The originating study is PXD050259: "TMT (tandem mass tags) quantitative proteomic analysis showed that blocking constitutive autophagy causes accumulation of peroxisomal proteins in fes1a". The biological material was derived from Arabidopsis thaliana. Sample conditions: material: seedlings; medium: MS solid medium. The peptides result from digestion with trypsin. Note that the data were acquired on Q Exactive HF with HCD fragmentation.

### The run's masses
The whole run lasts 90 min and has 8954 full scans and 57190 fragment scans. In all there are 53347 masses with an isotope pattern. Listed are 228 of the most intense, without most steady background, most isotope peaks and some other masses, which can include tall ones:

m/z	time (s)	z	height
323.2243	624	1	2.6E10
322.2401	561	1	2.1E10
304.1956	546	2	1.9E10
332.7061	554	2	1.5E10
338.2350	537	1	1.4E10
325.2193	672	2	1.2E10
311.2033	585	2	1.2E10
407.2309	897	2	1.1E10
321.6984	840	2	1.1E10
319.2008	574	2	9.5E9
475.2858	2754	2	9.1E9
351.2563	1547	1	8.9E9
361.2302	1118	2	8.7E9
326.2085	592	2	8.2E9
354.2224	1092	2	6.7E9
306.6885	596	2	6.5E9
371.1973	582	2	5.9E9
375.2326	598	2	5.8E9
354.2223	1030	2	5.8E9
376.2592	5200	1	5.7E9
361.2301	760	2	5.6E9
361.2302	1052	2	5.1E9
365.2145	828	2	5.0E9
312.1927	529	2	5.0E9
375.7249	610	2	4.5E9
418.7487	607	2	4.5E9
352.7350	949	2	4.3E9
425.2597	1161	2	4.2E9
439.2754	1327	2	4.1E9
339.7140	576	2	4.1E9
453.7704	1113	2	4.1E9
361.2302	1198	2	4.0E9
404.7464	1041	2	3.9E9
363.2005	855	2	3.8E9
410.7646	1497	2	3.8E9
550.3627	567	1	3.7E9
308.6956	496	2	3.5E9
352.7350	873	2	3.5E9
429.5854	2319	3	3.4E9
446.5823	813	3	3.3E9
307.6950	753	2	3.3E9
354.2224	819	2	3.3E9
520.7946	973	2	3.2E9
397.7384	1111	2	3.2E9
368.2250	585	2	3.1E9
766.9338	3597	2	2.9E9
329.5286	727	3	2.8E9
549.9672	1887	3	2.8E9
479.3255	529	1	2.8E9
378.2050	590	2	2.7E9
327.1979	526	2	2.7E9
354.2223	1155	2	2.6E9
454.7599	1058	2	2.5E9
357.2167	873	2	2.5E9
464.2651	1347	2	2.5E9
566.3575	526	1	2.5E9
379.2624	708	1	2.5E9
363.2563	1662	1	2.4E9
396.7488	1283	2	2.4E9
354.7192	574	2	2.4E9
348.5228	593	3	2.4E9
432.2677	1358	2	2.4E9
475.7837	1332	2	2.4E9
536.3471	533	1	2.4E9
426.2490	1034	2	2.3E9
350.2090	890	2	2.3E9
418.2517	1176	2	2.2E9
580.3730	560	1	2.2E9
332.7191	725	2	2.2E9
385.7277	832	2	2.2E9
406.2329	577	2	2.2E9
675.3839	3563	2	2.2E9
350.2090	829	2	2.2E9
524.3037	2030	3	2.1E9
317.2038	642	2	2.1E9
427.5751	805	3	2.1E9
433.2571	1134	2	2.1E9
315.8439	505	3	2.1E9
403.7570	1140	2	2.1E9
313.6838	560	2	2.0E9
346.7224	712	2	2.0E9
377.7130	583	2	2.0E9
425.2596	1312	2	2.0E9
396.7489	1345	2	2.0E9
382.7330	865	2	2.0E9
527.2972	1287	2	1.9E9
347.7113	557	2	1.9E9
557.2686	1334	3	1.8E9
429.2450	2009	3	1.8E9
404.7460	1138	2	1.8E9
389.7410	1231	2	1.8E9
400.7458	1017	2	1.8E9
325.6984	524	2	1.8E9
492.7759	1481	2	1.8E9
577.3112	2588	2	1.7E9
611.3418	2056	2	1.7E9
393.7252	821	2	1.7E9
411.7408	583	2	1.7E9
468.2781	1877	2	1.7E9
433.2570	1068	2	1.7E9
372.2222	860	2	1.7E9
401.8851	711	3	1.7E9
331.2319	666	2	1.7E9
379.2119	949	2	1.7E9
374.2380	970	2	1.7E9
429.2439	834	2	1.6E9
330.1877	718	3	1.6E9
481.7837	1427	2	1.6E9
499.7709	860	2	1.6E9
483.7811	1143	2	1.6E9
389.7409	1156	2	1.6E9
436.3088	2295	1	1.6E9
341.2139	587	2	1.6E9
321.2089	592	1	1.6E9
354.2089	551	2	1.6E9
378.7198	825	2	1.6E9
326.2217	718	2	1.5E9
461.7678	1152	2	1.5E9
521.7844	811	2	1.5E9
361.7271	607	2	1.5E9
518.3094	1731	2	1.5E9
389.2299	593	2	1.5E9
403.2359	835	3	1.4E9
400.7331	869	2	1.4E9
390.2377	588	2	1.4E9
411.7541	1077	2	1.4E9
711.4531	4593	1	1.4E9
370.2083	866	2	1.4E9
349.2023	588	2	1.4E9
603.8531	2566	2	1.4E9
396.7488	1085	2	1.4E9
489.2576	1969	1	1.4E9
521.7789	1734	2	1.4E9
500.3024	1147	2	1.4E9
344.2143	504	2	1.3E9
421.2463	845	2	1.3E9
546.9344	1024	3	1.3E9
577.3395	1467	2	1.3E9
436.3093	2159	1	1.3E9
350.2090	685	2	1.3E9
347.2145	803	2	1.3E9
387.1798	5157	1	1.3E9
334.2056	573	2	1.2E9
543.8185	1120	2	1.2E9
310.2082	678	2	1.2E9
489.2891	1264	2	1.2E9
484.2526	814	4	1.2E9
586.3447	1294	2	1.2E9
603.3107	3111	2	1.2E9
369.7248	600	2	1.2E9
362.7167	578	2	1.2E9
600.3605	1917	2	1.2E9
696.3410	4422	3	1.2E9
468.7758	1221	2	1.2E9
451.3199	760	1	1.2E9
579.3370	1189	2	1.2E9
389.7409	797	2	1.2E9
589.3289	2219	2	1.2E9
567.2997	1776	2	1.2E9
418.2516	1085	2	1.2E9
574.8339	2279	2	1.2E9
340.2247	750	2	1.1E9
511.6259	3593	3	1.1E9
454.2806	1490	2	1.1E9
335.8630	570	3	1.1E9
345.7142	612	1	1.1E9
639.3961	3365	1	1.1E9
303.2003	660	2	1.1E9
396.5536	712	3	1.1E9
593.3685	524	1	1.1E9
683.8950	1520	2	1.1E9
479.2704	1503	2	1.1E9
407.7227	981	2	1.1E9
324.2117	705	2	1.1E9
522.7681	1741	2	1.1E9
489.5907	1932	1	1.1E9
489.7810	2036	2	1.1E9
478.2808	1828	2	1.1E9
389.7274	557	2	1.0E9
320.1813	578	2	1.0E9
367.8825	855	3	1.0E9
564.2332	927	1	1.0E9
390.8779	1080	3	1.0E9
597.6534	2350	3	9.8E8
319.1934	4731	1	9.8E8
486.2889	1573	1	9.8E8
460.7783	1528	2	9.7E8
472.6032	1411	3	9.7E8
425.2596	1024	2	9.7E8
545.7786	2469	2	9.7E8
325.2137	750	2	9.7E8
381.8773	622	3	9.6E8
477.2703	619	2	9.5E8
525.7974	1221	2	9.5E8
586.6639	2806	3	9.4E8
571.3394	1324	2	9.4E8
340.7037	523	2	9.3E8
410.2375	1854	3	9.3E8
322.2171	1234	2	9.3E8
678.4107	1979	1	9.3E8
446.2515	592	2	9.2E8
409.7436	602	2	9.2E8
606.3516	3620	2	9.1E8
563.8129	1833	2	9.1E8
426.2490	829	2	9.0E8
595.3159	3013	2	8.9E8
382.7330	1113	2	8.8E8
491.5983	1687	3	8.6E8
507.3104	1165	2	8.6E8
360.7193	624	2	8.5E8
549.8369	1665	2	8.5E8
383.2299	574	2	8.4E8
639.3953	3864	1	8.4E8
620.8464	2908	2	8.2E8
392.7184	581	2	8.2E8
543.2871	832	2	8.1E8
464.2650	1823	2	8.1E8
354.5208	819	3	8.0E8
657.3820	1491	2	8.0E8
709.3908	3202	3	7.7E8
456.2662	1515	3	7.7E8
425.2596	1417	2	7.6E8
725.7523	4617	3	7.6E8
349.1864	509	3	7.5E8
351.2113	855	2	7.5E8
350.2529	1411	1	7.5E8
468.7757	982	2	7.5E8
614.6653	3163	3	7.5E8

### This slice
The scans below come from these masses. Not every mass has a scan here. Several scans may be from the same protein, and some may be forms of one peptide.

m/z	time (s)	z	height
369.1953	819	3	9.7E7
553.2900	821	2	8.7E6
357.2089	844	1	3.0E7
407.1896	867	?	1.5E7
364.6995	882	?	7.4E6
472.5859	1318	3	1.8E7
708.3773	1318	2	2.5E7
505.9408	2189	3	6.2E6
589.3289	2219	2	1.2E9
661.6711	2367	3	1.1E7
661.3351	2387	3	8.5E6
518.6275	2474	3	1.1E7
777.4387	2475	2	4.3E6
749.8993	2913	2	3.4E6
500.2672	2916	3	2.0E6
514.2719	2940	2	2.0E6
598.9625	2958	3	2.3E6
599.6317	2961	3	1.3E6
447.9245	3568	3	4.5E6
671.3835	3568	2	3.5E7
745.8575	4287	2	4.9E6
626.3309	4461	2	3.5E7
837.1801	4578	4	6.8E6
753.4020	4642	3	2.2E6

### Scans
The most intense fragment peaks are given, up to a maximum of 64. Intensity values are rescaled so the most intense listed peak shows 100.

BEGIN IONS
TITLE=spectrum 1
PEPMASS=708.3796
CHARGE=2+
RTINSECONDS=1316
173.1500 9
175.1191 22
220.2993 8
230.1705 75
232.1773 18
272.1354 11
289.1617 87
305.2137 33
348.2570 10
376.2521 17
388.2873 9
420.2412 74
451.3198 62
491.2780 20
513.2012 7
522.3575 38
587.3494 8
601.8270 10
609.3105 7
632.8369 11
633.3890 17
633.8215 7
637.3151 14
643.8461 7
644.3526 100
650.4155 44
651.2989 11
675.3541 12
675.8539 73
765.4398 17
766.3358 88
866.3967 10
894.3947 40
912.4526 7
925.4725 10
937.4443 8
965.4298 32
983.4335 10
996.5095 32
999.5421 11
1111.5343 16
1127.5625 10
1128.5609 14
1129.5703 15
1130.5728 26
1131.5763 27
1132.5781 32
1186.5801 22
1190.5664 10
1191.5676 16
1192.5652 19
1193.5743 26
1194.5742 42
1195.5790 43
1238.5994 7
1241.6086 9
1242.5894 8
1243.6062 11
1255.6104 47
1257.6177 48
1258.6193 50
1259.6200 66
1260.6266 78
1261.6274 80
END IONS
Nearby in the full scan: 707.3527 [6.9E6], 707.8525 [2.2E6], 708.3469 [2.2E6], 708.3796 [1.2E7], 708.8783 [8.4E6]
Sequence: [+304.2071]-DAC[+57.0215]DQAK[+304.2071], probability 99%
Source protein: ATP synthase subunit O, mitochondrial (At5g13450, Q96251)
Assignments: 305.21 = tag ion | 420.24 = b1 | 451.32 = y1 | 491.28 = b2 | 522.36 = y2 | 633.39 = y3-NH3 | 650.42 = y3 | 765.44 = y4 | 766.34 = b4 | 866.40 = a5 | 894.39 = b5 | 925.47 = y5 | 965.43 = b6 | 996.51 = y6

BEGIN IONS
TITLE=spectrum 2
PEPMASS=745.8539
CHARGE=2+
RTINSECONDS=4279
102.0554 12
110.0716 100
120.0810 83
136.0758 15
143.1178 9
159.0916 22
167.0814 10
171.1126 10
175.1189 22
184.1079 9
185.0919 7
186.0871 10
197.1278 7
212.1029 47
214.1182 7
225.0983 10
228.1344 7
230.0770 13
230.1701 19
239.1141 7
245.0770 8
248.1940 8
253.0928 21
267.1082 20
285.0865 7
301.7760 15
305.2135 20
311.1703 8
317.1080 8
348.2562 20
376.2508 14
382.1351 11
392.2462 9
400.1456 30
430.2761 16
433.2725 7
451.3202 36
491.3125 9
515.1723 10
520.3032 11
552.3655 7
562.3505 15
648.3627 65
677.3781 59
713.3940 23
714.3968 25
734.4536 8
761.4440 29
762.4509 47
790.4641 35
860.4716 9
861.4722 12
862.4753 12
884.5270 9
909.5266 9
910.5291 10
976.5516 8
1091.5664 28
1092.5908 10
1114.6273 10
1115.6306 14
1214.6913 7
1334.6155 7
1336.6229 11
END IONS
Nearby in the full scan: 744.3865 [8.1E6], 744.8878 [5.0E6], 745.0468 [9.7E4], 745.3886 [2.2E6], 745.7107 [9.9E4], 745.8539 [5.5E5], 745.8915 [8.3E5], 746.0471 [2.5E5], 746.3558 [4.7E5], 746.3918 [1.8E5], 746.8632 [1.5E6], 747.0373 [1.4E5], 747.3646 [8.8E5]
Sequence: [+304.2071]-SVADLWDHED, probability 90%
Source protein: hypothetical protein (AT9943_LOCUS18057, A0A7G2F6H5)
Assignments: 102.06 = E immonium | 110.07 = H immonium | 159.09 = W immonium | 245.08 = y2-H2O | 305.21 = tag ion | 382.14 = y3-H2O | 392.25 = b1 | 400.15 = y3 | 491.31 = b2 | 515.17 = y4 | 562.35 = b3 | 677.38 = b4 | 790.46 = b5 | 1091.57 = b7

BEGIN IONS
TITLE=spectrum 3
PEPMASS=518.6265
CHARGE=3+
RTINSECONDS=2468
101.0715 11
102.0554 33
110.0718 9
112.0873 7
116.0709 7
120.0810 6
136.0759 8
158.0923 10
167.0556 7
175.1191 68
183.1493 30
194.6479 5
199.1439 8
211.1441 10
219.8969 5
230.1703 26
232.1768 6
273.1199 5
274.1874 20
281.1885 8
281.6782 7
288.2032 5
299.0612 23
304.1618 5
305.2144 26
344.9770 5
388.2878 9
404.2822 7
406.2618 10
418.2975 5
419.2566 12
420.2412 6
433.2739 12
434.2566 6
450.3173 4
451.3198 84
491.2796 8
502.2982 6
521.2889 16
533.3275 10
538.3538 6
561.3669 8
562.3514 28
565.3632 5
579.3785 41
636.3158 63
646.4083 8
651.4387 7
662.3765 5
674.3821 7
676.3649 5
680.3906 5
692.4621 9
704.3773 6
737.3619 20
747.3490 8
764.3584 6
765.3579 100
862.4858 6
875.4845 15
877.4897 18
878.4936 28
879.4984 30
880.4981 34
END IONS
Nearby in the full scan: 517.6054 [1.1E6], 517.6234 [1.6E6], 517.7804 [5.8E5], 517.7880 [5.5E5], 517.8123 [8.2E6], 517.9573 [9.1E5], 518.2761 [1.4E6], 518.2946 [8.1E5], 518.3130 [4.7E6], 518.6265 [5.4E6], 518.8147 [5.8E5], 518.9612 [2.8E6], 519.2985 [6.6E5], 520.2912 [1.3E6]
Sequence: [+304.2071]-TDDEPLQK[+304.2071], probability 99%
Source protein: DnaJ protein ERDJ2A (ERDJ2A, Q0WT48)
Assignments: 101.07 = Q immonium | 102.06 = E immonium | 281.68 = y2-NH3++ | 305.21 = tag ion | 406.26 = b1 | 451.32 = y1 | 521.29 = b2 | 561.37 = y2-H2O | 562.35 = y2-NH3 | 579.38 = y2 | 636.32 = b3 | 692.46 = y3 | 737.36 = a4 | 747.35 = b4-H2O | 765.36 = b4

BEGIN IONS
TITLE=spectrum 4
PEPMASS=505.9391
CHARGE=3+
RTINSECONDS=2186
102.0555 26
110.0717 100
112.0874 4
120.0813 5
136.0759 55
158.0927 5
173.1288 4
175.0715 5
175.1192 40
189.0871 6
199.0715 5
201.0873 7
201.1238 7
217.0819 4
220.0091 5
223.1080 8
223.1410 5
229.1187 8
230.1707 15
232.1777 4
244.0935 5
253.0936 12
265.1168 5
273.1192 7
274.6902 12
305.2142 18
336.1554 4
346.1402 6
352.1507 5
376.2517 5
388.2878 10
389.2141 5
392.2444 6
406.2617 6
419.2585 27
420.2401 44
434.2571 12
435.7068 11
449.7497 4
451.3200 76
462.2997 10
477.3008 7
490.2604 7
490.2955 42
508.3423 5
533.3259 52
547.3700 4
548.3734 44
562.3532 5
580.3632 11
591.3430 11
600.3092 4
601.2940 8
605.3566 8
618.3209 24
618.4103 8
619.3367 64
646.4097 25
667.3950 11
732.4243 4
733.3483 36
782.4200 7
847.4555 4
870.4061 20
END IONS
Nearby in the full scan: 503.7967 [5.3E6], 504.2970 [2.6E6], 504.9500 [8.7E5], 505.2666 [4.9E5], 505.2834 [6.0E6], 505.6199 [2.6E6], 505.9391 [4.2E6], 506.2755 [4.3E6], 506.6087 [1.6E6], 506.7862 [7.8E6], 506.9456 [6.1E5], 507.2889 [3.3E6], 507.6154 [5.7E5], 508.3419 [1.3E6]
Sequence: [+304.2071]-DLIHDQTVDR, probability 99%
Source protein: hypothetical protein (AT9943_LOCUS18057, A0A7G2F6H5)
Assignments: 110.07 = H immonium | 112.09 = R-NH3 immonium | 158.09 = y1-NH3 | 175.12 = y1 | 273.12 = y2-NH3 | 305.21 = tag ion | 389.21 = y3 | 420.24 = b1 | 435.71 = y7++ | 449.75 = b5++ | 490.26 = y4 | 533.33 = b2 | 600.31 = y5-H2O | 601.29 = y5-NH3 | 618.32 = y5 | 618.41 = a3 | 646.41 = b3 | 733.35 = y6 | 870.41 = y7

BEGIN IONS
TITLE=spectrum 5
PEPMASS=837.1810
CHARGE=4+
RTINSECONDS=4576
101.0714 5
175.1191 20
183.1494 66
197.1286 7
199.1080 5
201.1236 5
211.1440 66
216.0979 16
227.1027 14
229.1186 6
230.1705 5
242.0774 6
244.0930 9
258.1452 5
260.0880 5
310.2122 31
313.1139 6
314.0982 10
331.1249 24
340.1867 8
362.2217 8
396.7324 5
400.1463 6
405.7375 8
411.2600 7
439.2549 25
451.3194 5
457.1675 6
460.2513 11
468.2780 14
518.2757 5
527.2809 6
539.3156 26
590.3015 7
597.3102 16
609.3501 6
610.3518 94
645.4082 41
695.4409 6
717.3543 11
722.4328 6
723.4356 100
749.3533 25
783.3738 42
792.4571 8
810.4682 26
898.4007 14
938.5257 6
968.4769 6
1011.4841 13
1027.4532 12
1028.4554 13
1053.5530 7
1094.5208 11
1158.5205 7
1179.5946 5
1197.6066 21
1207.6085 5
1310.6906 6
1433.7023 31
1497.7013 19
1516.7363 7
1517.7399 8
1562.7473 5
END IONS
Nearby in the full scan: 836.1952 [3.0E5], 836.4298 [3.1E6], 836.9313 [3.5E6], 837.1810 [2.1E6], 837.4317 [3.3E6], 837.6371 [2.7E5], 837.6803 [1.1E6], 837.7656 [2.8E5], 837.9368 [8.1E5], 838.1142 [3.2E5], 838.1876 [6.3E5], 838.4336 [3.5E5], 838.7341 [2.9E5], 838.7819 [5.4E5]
Sequence: [+304.2071]-YAAISQDSGLVPIVEPEIM[+15.9949]LDGEHGIDR with an M+1 precursor, probability 99%
Source protein: Fructose-bisphosphate aldolase 1, chloroplastic (FBA1, Q9SJU4)
Assignments: 101.07 = Q immonium | 175.12 = y1 | 183.15 = int. PI-CO | 197.13 = int. VP | 199.11 = int. EP-CO | 201.12 = int. IS | 211.14 = int. PI | 216.10 = int. SQ | 227.10 = int. EP | 229.12 = int. VE | 242.08 = int. DSG-H2O | 244.09 = int. QD | 258.15 = int. SGL | 260.09 = int. DSG | 310.21 = int. LVP | 313.11 = int. SQD-H2O | 331.12 = int. SQD | 340.19 = int. PEI | 439.25 = int. PIVE | 460.25 = y4 | 468.28 = b1 | 539.32 = b2 | 597.31 = y5 | 610.35 = b3 | 695.44 = a4 | 717.35 = y13-CH4SO++ | 723.44 = b4 | 749.35 = y13++ | 783.37 = y7 | 792.46 = b5-H2O | 810.47 = b5 | 898.40 = y8 | 938.53 = b6 | 968.48 = y17++ | 1011.48 = y9 | 1053.55 = b7 | 1094.52 = y10-CH4SO | 1158.52 = y10 | 1179.59 = b9-H2O | 1197.61 = b9 | 1207.61 = y11-CH4SO | 1310.69 = b10 | 1433.70 = y13-CH4SO | 1497.70 = y13 | 1562.75 = y14-CH4SO

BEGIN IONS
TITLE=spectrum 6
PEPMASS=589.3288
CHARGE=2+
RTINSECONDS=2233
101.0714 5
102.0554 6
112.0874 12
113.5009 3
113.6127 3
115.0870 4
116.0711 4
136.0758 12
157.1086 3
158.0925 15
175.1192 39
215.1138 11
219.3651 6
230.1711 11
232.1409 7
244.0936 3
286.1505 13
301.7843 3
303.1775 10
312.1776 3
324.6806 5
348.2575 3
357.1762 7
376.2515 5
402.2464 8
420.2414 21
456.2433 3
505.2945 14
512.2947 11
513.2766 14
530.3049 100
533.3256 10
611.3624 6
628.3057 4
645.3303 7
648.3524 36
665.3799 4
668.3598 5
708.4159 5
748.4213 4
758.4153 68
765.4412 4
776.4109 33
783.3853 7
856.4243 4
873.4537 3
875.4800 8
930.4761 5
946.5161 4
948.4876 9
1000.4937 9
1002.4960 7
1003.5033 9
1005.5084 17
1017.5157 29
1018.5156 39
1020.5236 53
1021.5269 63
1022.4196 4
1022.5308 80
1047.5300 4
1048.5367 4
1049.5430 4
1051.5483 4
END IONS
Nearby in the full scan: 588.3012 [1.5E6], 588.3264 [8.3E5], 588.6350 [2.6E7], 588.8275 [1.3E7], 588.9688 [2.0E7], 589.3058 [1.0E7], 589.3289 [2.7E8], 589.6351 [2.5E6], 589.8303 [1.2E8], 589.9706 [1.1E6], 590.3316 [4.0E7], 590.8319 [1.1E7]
Sequence: [+304.2071]-DLDQVAGR, probability 99%
Source protein: Small ribosomal subunit protein eS19z (RPS19A, Q9SGA6) (or a close relative)
Assignments: 101.07 = Q immonium | 112.09 = R-NH3 immonium | 157.11 = y1-H2O | 158.09 = y1-NH3 | 175.12 = y1 | 215.11 = y2-NH3 | 232.14 = y2 | 244.09 = int. DQ | 286.15 = y3-NH3 | 303.18 = y3 | 357.18 = int. LDQ | 402.25 = y4 | 420.24 = b1 | 456.24 = int. LDQV | 513.28 = y5-NH3 | 530.30 = y5 | 533.33 = b2 | 628.31 = y6-NH3 | 645.33 = y6 | 648.35 = b3 | 748.42 = a4 | 758.42 = y7 | 776.41 = b4 | 875.48 = b5 | 946.52 = b6

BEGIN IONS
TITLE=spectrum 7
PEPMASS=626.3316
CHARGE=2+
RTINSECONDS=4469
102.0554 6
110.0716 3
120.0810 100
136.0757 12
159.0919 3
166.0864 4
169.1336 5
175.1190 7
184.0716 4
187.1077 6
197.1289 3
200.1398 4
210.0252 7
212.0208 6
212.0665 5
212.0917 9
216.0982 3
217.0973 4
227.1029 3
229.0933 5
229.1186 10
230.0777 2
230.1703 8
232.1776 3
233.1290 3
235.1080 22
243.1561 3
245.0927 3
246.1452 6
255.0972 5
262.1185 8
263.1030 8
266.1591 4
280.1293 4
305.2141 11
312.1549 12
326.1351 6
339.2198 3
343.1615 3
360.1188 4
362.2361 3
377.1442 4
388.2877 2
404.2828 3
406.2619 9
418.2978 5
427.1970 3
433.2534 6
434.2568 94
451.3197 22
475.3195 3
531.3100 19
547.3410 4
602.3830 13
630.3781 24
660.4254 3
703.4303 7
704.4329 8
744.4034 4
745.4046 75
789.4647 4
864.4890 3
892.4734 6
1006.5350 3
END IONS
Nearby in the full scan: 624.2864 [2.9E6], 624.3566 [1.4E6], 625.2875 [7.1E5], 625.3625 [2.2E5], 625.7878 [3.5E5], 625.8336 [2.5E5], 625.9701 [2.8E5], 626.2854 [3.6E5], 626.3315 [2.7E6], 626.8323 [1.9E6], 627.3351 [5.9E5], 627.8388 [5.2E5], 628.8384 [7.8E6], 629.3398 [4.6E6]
Sequence: [+304.2071]-EPVDFNNL, probability 95%
Source protein: ATP synthase subunit O, mitochondrial (At5g13450, Q96251)
Assignments: 102.06 = E immonium | 120.08 = F immonium | 169.13 = int. PV-CO | 197.13 = int. PV | 229.09 = int. NN | 229.12 = y2-NH3 | 235.11 = int. DF-CO | 246.15 = y2 | 262.12 = int. FN | 263.10 = int. DF | 305.21 = tag ion | 312.15 = int. PVD | 343.16 = y3-NH3 | 377.14 = int. DFN | 406.26 = a1 | 434.26 = b1 | 531.31 = b2 | 602.38 = a3 | 630.38 = b3 | 745.40 = b4 | 892.47 = b5

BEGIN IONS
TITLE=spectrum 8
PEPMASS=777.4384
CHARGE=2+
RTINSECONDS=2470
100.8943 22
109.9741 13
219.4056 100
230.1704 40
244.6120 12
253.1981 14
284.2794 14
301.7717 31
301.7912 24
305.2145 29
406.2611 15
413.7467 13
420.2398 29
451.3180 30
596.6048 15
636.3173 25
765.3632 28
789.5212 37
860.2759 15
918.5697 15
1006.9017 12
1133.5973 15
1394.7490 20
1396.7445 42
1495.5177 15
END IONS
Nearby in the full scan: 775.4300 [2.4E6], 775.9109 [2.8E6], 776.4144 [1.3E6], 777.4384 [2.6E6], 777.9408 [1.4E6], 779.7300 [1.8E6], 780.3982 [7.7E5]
Same neutral mass as scan 3, in a different charge state and at about the same time. The peaks in common include that scan's b1, b3, b4 and y1.
Sequence: [+304.2071]-TDDEPLQK[+304.2071], probability 70%; or anything else, probability 30%
Source protein: DnaJ protein ERDJ2A (ERDJ2A, Q0WT48), if the peptide is right
Assignments: 305.21 = tag ion | 406.26 = b1 | 451.32 = y1 | 636.32 = b3 | 765.36 = b4 | 789.52 = y4 | 918.57 = y5

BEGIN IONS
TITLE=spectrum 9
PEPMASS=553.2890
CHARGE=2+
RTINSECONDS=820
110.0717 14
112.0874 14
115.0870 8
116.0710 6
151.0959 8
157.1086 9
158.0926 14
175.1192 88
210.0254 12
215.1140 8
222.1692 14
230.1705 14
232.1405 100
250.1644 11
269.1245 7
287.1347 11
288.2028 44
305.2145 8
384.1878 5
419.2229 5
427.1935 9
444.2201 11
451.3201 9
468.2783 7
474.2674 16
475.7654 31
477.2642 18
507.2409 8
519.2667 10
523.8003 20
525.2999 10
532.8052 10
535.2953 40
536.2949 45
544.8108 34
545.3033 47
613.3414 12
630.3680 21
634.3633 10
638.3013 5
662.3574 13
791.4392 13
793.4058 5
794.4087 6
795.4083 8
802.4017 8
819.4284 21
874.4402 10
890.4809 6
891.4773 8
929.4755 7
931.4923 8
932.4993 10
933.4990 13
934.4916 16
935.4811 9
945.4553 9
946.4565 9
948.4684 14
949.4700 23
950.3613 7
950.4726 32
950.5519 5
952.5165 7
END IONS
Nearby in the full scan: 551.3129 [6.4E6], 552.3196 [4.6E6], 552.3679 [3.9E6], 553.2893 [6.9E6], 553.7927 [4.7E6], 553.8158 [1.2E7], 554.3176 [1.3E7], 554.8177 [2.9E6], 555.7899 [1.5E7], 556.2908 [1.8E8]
Sequence: [+304.2071]-YGHPDGR, probability 95%
Source protein: DnaJ protein ERDJ2A (ERDJ2A, Q0WT48) (or a close relative)
Assignments: 110.07 = H immonium | 112.09 = R-NH3 immonium | 157.11 = y1-H2O | 158.09 = y1-NH3 | 175.12 = y1 | 215.11 = y2-NH3 | 232.14 = y2 | 305.21 = tag ion | 427.19 = y4-NH3 | 444.22 = y4 | 468.28 = b1 | 525.30 = b2 | 634.36 = a3 | 638.30 = y6 | 662.36 = b3 | 874.44 = b5

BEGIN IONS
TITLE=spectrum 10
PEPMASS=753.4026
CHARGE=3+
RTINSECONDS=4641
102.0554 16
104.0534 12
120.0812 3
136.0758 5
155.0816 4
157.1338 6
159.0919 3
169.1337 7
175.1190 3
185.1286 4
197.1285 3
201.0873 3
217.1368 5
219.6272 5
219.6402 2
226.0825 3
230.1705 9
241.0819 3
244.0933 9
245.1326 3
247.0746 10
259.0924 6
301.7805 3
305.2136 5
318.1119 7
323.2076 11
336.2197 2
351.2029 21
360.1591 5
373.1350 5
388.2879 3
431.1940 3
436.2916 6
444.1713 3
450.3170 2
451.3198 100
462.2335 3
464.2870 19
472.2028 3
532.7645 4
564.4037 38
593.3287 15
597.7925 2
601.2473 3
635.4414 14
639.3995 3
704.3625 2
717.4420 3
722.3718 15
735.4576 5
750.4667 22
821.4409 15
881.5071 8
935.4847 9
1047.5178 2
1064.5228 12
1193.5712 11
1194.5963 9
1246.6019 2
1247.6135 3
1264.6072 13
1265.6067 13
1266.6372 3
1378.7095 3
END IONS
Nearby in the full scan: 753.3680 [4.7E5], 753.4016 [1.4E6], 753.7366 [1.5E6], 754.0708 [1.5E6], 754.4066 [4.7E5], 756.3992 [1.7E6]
Sequence: PGPVIEEVNEEALMDAIK[+304.2071], probability 99%
Source protein: Nascent polypeptide-associated complex subunit alpha-like protein 4 (At4g10480, Q9SZY1)
Assignments: 102.06 = E immonium | 104.05 = M immonium | 155.08 = b2 | 157.13 = int. AL-CO | 169.13 = int. PV-CO | 185.13 = int. AL | 197.13 = int. PV | 201.09 = int. EA | 217.14 = int. LM-CO | 226.08 = int. NE-H2O | 241.08 = int. EE-H2O | 244.09 = int. NE | 245.13 = int. LM | 247.07 = int. MD | 259.09 = int. EE | 305.21 = tag ion | 318.11 = int. MDA | 323.21 = a4 | 351.20 = b4 | 360.16 = int. LMD | 373.14 = int. NEE | 431.19 = int. ALMD | 436.29 = a5 | 444.17 = int. NEEA | 451.32 = y1 | 464.29 = b5 | 472.20 = int. EEVN | 564.40 = y2 | 593.33 = b6 | 635.44 = y3 | 704.36 = b7-H2O | 722.37 = b7 | 750.47 = y4 | 821.44 = b8 | 881.51 = y5 | 935.48 = b9 | 1064.52 = b10 | 1193.57 = b11 | 1246.60 = b12-H2O | 1247.61 = b12-H2O M+1 | 1264.61 = b12 | 1265.61 = b12 M+1

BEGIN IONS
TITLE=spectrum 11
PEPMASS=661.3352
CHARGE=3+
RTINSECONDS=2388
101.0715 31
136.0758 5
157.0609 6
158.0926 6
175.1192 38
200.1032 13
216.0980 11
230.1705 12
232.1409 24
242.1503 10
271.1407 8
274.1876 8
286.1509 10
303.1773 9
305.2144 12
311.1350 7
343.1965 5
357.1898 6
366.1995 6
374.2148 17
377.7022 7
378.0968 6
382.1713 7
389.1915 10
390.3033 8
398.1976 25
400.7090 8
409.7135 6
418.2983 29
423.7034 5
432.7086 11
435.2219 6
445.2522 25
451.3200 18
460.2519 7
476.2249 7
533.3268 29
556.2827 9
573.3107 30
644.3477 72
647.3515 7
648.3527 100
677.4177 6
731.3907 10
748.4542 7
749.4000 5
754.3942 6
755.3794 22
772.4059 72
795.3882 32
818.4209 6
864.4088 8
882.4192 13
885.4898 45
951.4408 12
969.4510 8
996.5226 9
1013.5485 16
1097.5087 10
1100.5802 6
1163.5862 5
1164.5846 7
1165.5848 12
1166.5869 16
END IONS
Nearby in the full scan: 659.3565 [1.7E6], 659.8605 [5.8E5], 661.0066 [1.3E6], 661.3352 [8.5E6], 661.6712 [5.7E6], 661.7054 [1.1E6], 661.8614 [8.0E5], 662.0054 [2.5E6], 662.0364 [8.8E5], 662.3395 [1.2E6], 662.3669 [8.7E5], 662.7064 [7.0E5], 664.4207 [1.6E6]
Sequence: [+304.2071]-IDDM[+15.9949]SSQLQAQAAQR, probability 99%
Source protein: Nascent polypeptide-associated complex subunit alpha-like protein 4 (At4g10480, Q9SZY1)
Assignments: 101.07 = Q immonium | 158.09 = y1-NH3 | 175.12 = y1 | 200.10 = int. QA | 216.10 = int. SQ | 242.15 = int. QL | 271.14 = int. AQA | 286.15 = y2-NH3 | 303.18 = y2 | 305.21 = tag ion | 357.19 = y3-NH3 | 374.21 = y3 | 378.10 = int. DDM[+15.9949] | 390.30 = a1 | 418.30 = b1 | 445.25 = y4 | 533.33 = b2 | 556.28 = y5-NH3 | 573.31 = y5 | 644.35 = y6 | 648.35 = b3 | 731.39 = b4-CH4SO | 755.38 = y7-NH3 | 772.41 = y7 | 795.39 = b4 | 818.42 = b5-CH4SO | 864.41 = b5-H2O | 882.42 = b5 | 885.49 = y8 | 951.44 = b6-H2O | 969.45 = b6 | 996.52 = y9-NH3 | 1013.55 = y9 | 1097.51 = b7 | 1100.58 = y10

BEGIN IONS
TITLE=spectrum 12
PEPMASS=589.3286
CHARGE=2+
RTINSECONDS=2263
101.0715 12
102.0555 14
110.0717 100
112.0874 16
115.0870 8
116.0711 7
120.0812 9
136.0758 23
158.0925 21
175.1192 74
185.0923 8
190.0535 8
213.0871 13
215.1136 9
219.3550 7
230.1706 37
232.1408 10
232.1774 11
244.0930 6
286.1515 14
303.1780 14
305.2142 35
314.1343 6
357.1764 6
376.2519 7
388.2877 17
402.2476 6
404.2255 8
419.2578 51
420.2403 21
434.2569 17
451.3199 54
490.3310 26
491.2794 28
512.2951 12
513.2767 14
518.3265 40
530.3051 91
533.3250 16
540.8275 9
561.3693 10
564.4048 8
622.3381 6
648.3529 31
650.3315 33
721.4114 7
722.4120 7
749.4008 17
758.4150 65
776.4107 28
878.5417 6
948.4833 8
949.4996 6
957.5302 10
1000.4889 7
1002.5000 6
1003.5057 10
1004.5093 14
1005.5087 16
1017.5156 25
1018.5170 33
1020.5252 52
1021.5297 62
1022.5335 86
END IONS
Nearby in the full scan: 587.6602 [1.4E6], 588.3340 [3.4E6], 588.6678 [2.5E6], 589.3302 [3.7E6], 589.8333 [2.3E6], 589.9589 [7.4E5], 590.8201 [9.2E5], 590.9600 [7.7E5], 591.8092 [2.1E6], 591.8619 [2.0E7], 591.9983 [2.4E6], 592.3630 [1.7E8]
Same precursor as scan 6. The peaks in common include that scan's b3, b4, y1, y2, y3, y4, y5 and y7.
Sequence: [+304.2071]-DLDQVAGR, probability 99%
Source protein: Small ribosomal subunit protein eS19z (RPS19A, Q9SGA6) (or a close relative)
Assignments: 101.07 = Q immonium | 112.09 = R-NH3 immonium | 158.09 = y1-NH3 | 175.12 = y1 | 215.11 = y2-NH3 | 232.14 = y2 | 286.15 = y3-NH3 | 303.18 = y3 | 305.21 = tag ion | 357.18 = int. LDQ | 402.25 = y4 | 420.24 = b1 | 513.28 = y5-NH3 | 530.31 = y5 | 533.33 = b2 | 648.35 = b3 | 758.42 = y7 | 776.41 = b4

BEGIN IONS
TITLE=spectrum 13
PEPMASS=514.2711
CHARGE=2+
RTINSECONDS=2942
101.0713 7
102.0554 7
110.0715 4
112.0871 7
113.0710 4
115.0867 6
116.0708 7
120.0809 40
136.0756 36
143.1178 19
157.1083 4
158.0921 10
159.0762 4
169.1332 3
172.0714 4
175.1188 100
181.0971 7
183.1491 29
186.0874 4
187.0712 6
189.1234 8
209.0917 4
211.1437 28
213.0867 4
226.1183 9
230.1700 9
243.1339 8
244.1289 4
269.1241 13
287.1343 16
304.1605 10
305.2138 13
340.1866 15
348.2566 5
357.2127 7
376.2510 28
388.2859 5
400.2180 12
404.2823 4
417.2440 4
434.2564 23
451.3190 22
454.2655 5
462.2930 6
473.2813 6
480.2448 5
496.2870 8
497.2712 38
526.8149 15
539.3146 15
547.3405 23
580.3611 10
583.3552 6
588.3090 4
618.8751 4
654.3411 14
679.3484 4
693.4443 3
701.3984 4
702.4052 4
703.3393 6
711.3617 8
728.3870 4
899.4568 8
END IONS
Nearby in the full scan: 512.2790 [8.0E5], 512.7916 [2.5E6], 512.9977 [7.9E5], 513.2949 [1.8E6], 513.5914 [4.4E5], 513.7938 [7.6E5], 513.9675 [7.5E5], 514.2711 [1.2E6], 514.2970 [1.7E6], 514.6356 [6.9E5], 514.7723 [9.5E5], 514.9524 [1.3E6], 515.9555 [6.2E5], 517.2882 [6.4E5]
Sequence: [+304.2071]-AYDGQGI, probability 65%; or anything else, probability 35%
Source protein: hypothetical protein (AT9943_LOCUS2806, A0A7G2DZT1), if the peptide is right
Assignments: 101.07 = Q immonium | 136.08 = Y immonium | 189.12 = y2 | 305.21 = tag ion | 348.26 = a1 | 376.25 = b1 | 539.31 = b2 | 654.34 = b3 | 711.36 = b4
Another precursor seems to contribute: [+304.2071]-ELPPVDDQVAR (3+), giving 175.12 = y1 | 473.28 = y4 | 547.34 = b2 | 588.31 = y5 | 703.34 = y6 | 899.46 = y8

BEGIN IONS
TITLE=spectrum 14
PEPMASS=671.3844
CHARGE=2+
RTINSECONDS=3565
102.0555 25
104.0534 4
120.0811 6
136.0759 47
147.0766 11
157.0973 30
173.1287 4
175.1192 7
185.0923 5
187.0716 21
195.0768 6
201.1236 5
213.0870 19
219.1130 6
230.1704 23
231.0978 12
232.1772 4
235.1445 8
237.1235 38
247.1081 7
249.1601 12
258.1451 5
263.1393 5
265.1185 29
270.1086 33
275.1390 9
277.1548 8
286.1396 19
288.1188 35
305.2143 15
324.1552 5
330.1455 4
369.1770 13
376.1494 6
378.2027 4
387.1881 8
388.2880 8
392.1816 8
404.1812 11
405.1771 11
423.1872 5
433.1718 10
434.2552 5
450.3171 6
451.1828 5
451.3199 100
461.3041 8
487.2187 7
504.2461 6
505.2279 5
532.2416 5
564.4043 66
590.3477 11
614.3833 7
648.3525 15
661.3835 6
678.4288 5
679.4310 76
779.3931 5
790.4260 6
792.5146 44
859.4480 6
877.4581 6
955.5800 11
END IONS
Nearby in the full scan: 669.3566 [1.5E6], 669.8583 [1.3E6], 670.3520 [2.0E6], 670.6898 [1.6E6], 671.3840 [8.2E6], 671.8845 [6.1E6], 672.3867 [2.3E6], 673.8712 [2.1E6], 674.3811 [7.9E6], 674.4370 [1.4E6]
Sequence: VGETYLDLK[+304.2071], probability 99%
Source protein: Large ribosomal subunit protein uL4c (RPL4, O50061)
Assignments: 102.06 = E immonium | 136.08 = Y immonium | 157.10 = b2 | 187.07 = int. GE | 213.09 = int. ET-H2O | 231.10 = int. ET | 237.12 = int. TY-CO | 247.11 = int. TY-H2O | 249.16 = int. YL-CO | 258.15 = a3 | 265.12 = int. TY | 270.11 = int. GET-H2O | 277.15 = int. YL | 286.14 = b3 | 288.12 = int. GET | 305.21 = tag ion | 369.18 = b4-H2O | 378.20 = int. TYL | 387.19 = b4 | 392.18 = int. YLD | 451.18 = int. GETY | 451.32 = y1 | 532.24 = b5-H2O | 564.40 = y2 | 679.43 = y3 | 792.51 = y4 | 955.58 = y5

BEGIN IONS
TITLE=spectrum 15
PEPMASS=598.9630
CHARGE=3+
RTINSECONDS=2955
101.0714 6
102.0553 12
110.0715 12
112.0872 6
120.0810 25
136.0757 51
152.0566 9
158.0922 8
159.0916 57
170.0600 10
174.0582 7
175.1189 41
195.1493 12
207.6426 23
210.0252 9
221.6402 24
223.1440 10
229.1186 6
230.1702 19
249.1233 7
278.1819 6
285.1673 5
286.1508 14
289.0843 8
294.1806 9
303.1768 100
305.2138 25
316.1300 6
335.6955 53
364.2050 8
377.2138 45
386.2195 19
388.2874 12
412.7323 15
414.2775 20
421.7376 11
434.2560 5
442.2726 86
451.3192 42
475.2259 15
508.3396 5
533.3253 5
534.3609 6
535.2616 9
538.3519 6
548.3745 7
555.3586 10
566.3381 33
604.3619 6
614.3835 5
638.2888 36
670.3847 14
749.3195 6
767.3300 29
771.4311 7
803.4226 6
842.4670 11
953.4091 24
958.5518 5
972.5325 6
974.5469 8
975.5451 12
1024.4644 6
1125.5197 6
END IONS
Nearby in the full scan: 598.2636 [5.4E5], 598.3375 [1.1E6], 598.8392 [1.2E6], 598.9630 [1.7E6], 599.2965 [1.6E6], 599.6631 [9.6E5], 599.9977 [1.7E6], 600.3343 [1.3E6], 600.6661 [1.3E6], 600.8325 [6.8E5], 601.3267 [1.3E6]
Sequence: [+304.2071]-HIDTAWEYGDQR, probability 99%
Source protein: hypothetical protein (AT9943_LOCUS18057, A0A7G2F6H5)
Assignments: 101.07 = Q immonium | 102.06 = E immonium | 110.07 = H immonium | 112.09 = R-NH3 immonium | 136.08 = Y immonium | 158.09 = y1-NH3 | 159.09 = W immonium | 175.12 = y1 | 221.64 = b1++ | 229.12 = int. ID | 278.18 = b2++ | 285.17 = y2-H2O | 286.15 = y2-NH3 | 303.18 = y2 | 305.21 = tag ion | 316.13 = int. WE | 335.70 = b3++ | 377.21 = b4-H2O++ | 386.22 = b4++ | 412.73 = b5-H2O++ | 414.28 = a1 | 421.74 = b5++ | 442.27 = b1 | 475.23 = y4 | 555.36 = b2 | 638.29 = y5 | 670.38 = b3 | 749.32 = y6-H2O | 767.33 = y6 | 771.43 = b4 | 842.47 = b5 | 953.41 = y7

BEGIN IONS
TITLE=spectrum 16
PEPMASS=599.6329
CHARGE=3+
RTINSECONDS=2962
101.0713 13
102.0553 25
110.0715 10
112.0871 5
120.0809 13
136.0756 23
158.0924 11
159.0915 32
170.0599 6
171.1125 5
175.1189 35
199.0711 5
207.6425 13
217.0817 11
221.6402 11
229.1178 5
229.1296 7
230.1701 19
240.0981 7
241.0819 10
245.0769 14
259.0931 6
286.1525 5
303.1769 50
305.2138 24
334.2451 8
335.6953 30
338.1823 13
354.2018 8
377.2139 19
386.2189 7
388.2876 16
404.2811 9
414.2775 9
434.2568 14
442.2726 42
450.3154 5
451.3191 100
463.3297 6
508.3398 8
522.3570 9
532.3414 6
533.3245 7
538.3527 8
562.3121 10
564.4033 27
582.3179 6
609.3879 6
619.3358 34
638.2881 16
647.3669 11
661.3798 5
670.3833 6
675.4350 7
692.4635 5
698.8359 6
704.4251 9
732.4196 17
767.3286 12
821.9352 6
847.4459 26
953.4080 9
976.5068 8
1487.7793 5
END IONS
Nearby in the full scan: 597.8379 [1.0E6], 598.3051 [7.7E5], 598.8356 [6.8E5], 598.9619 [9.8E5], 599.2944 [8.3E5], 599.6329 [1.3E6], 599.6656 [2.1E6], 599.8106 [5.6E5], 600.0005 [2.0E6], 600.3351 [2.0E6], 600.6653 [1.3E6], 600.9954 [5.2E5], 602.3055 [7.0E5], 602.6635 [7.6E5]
Sequence: [+304.2071]-HIDTAWEYGDQR with an M+2 precursor, probability 99%
Source protein: hypothetical protein (AT9943_LOCUS18057, A0A7G2F6H5)
Assignments: 101.07 = Q immonium | 102.06 = E immonium | 110.07 = H immonium | 112.09 = R-NH3 immonium | 136.08 = Y immonium | 158.09 = y1-NH3 | 159.09 = W immonium | 175.12 = y1 | 221.64 = b1++ | 286.15 = y2-NH3 | 303.18 = y2 | 305.21 = tag ion | 335.70 = b3++ | 377.21 = b4-H2O++ | 386.22 = b4++ | 414.28 = a1 | 442.27 = b1 | 638.29 = y5 | 670.38 = b3 | 767.33 = y6 | 953.41 = y7

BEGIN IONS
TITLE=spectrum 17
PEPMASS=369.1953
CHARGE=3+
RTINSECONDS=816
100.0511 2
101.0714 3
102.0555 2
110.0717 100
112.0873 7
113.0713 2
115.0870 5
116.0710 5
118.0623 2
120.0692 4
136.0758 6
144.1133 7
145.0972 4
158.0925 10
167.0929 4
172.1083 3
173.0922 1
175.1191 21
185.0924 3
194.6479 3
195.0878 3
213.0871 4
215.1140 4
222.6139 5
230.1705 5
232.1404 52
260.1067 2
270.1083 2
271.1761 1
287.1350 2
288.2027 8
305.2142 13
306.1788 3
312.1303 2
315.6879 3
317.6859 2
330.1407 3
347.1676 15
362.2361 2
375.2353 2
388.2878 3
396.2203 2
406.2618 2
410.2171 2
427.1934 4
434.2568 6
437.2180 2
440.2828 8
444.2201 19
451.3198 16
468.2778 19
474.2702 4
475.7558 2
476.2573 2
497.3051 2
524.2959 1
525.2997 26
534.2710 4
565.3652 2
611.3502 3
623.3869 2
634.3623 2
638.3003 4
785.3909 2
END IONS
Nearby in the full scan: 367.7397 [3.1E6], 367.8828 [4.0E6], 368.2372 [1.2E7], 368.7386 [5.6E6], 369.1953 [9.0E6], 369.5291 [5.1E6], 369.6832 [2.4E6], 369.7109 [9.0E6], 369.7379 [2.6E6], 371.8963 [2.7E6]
The same neutral mass as scan 9, in a different charge state and at about the same time. The peaks in common include scan 9's b1, b2, y1, y2, y4 and y6.
Sequence: [+304.2071]-YGHPDGR, probability 99%
Source protein: DnaJ protein ERDJ2A (ERDJ2A, Q0WT48) (or a close relative)
Assignments: 110.07 = H immonium | 112.09 = R-NH3 immonium | 136.08 = Y immonium | 158.09 = y1-NH3 | 167.09 = int. GH-CO | 175.12 = y1 | 185.09 = int. PD-CO | 195.09 = int. GH | 213.09 = int. PD | 215.11 = y2-NH3 | 222.61 = y4++ | 232.14 = y2 | 270.11 = int. PDG | 305.21 = tag ion | 330.14 = y3-NH3 | 347.17 = y3 | 427.19 = y4-NH3 | 440.28 = a1 | 444.22 = y4 | 468.28 = b1 | 497.31 = a2 | 525.30 = b2 | 634.36 = a3 | 638.30 = y6

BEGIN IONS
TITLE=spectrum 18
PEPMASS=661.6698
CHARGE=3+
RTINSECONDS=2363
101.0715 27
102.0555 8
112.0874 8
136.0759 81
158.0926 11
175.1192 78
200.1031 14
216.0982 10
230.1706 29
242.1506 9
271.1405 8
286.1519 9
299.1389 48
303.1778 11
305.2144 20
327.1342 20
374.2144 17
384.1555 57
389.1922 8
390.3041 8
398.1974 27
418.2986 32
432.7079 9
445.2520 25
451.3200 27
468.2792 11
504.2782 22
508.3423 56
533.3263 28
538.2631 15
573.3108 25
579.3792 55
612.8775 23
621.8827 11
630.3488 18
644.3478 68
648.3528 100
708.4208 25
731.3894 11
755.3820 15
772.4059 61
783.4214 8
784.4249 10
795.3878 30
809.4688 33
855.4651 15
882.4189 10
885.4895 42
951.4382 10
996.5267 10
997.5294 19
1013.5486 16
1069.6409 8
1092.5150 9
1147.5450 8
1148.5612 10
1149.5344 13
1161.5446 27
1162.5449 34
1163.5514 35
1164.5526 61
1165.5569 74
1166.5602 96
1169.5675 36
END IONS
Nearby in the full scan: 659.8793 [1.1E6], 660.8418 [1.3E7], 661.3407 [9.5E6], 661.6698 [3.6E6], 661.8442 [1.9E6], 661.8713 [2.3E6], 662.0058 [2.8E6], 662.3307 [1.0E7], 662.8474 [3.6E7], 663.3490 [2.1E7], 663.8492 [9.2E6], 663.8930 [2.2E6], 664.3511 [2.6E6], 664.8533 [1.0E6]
Sequence: [+304.2071]-IDDM[+15.9949]SSQLQAQAAQR with an M+1 precursor, probability 99%
Source protein: Nascent polypeptide-associated complex subunit alpha-like protein 4 (At4g10480, Q9SZY1)
Assignments: 101.07 = Q immonium | 112.09 = R-NH3 immonium | 158.09 = y1-NH3 | 175.12 = y1 | 271.14 = int. AQA | 286.15 = y2-NH3 | 303.18 = y2 | 305.21 = tag ion | 374.21 = y3 | 390.30 = a1 | 418.30 = b1 | 445.25 = y4 | 533.33 = b2 | 573.31 = y5 | 644.35 = y6 | 648.35 = b3 | 731.39 = b4-CH4SO | 755.38 = y7-NH3 | 772.41 = y7 | 795.39 = b4 | 882.42 = b5 | 885.49 = y8 | 951.44 = b6-H2O | 996.53 = y9-NH3 | 997.53 = y9-NH3 M+1 | 1013.55 = y9

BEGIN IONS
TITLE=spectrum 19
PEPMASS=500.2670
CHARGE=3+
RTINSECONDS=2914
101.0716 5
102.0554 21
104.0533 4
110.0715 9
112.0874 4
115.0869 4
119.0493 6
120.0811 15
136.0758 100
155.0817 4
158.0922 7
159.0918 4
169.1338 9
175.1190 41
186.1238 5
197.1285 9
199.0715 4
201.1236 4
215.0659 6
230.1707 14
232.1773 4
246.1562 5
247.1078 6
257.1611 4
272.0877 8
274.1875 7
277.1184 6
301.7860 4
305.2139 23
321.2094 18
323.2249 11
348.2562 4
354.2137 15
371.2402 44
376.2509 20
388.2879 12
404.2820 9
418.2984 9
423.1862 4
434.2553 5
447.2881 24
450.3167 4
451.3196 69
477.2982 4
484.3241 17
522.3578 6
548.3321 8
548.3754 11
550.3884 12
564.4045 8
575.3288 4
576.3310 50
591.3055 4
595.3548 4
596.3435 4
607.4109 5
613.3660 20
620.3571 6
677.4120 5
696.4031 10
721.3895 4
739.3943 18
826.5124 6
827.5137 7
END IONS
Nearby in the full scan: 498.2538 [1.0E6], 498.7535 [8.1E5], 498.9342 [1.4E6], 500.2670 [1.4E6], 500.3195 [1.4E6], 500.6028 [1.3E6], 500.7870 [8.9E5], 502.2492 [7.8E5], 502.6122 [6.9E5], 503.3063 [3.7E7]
Sequence: [+304.2071]-AAEYM[+15.9949]EIPVR, probability 99%
Source protein: DnaJ protein ERDJ2A (ERDJ2A, Q0WT48)
Assignments: 102.06 = E immonium | 104.05 = M immonium | 112.09 = R-NH3 immonium | 136.08 = Y immonium | 158.09 = y1-NH3 | 169.13 = int. PV-CO | 175.12 = y1 | 186.12 = y3++ | 197.13 = int. PV | 257.16 = y2-NH3 | 274.19 = y2 | 305.21 = tag ion | 348.26 = a1 | 354.21 = y3-NH3 | 371.24 = y3 | 376.25 = b1 | 447.29 = b2 | 484.32 = y4 | 548.33 = a3 | 576.33 = b3 | 595.35 = y5-H2O | 596.34 = y5-NH3 | 613.37 = y5 | 696.40 = y6-CH4SO | 721.39 = b4-H2O | 739.39 = b4

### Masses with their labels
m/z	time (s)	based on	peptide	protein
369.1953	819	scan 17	[+304.2071]-YGHPDGR	ERDJ2A (or a close relative)
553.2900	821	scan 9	[+304.2071]-YGHPDGR	ERDJ2A (or a close relative)
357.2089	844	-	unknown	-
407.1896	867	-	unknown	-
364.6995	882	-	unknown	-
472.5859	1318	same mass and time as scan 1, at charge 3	[+304.2071]-DAC[+57.0215]DQAK[+304.2071]	At5g13450
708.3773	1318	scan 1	[+304.2071]-DAC[+57.0215]DQAK[+304.2071]	At5g13450
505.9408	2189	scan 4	[+304.2071]-DLIHDQTVDR	hypothetical protein (A0A7G2F6H5)
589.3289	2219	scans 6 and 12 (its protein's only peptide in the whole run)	[+304.2071]-DLDQVAGR	RPS19A (or a close relative) (rests on one peptide)
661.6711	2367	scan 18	[+304.2071]-IDDM[+15.9949]SSQLQAQAAQR with an M+1 precursor	At4g10480
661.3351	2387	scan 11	[+304.2071]-IDDM[+15.9949]SSQLQAQAAQR	At4g10480
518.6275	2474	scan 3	[+304.2071]-TDDEPLQK[+304.2071]	ERDJ2A
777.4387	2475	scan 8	[+304.2071]-TDDEPLQK[+304.2071] (uncertain)	ERDJ2A, if the peptide is right
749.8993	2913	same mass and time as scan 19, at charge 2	[+304.2071]-AAEYM[+15.9949]EIPVR	ERDJ2A
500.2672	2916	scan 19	[+304.2071]-AAEYM[+15.9949]EIPVR	ERDJ2A
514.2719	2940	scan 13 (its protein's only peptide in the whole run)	[+304.2071]-AYDGQGI (uncertain)	hypothetical protein (A0A7G2DZT1), if the peptide is right (rests on one peptide)
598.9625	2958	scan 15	[+304.2071]-HIDTAWEYGDQR	hypothetical protein (A0A7G2F6H5)
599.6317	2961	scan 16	[+304.2071]-HIDTAWEYGDQR with an M+2 precursor	hypothetical protein (A0A7G2F6H5)
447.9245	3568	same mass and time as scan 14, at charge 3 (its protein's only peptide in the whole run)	VGETYLDLK[+304.2071]	RPL4 (rests on one peptide)
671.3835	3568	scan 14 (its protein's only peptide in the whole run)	VGETYLDLK[+304.2071]	RPL4 (rests on one peptide)
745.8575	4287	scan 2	[+304.2071]-SVADLWDHED	hypothetical protein (A0A7G2F6H5)
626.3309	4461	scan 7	[+304.2071]-EPVDFNNL	At5g13450
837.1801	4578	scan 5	[+304.2071]-YAAISQDSGLVPIVEPEIM[+15.9949]LDGEHGIDR with an M+1 precursor	FBA1
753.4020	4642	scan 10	PGPVIEEVNEEALMDAIK[+304.2071]	At4g10480

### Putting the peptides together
- Scans 1 and 7: 2 peptides of ATP synthase subunit O, mitochondrial (At5g13450, Q96251). These scans cover residues 114-120 and 231-238 of its 238 residues.
- Scans 2, 4, 15 and 16: 3 peptides of hypothetical protein (AT9943_LOCUS18057, A0A7G2F6H5). These scans cover residues 53-64, 258-267 and 346-355 of its 355 residues.
- Scans 3, 9, 17 and 19: 3 peptides of DnaJ protein ERDJ2A (ERDJ2A, Q0WT48). These scans cover residues 163-169, 252-261 and 263-270 of its 687 residues. 1 of the peptides could also come from a close relative. Scan 8 may belong here too.
- Scans 10, 11 and 18: 2 peptides of Nascent polypeptide-associated complex subunit alpha-like protein 4 (At4g10480, Q9SZY1). These scans cover residues 2-19 and 123-137 of its 212 residues.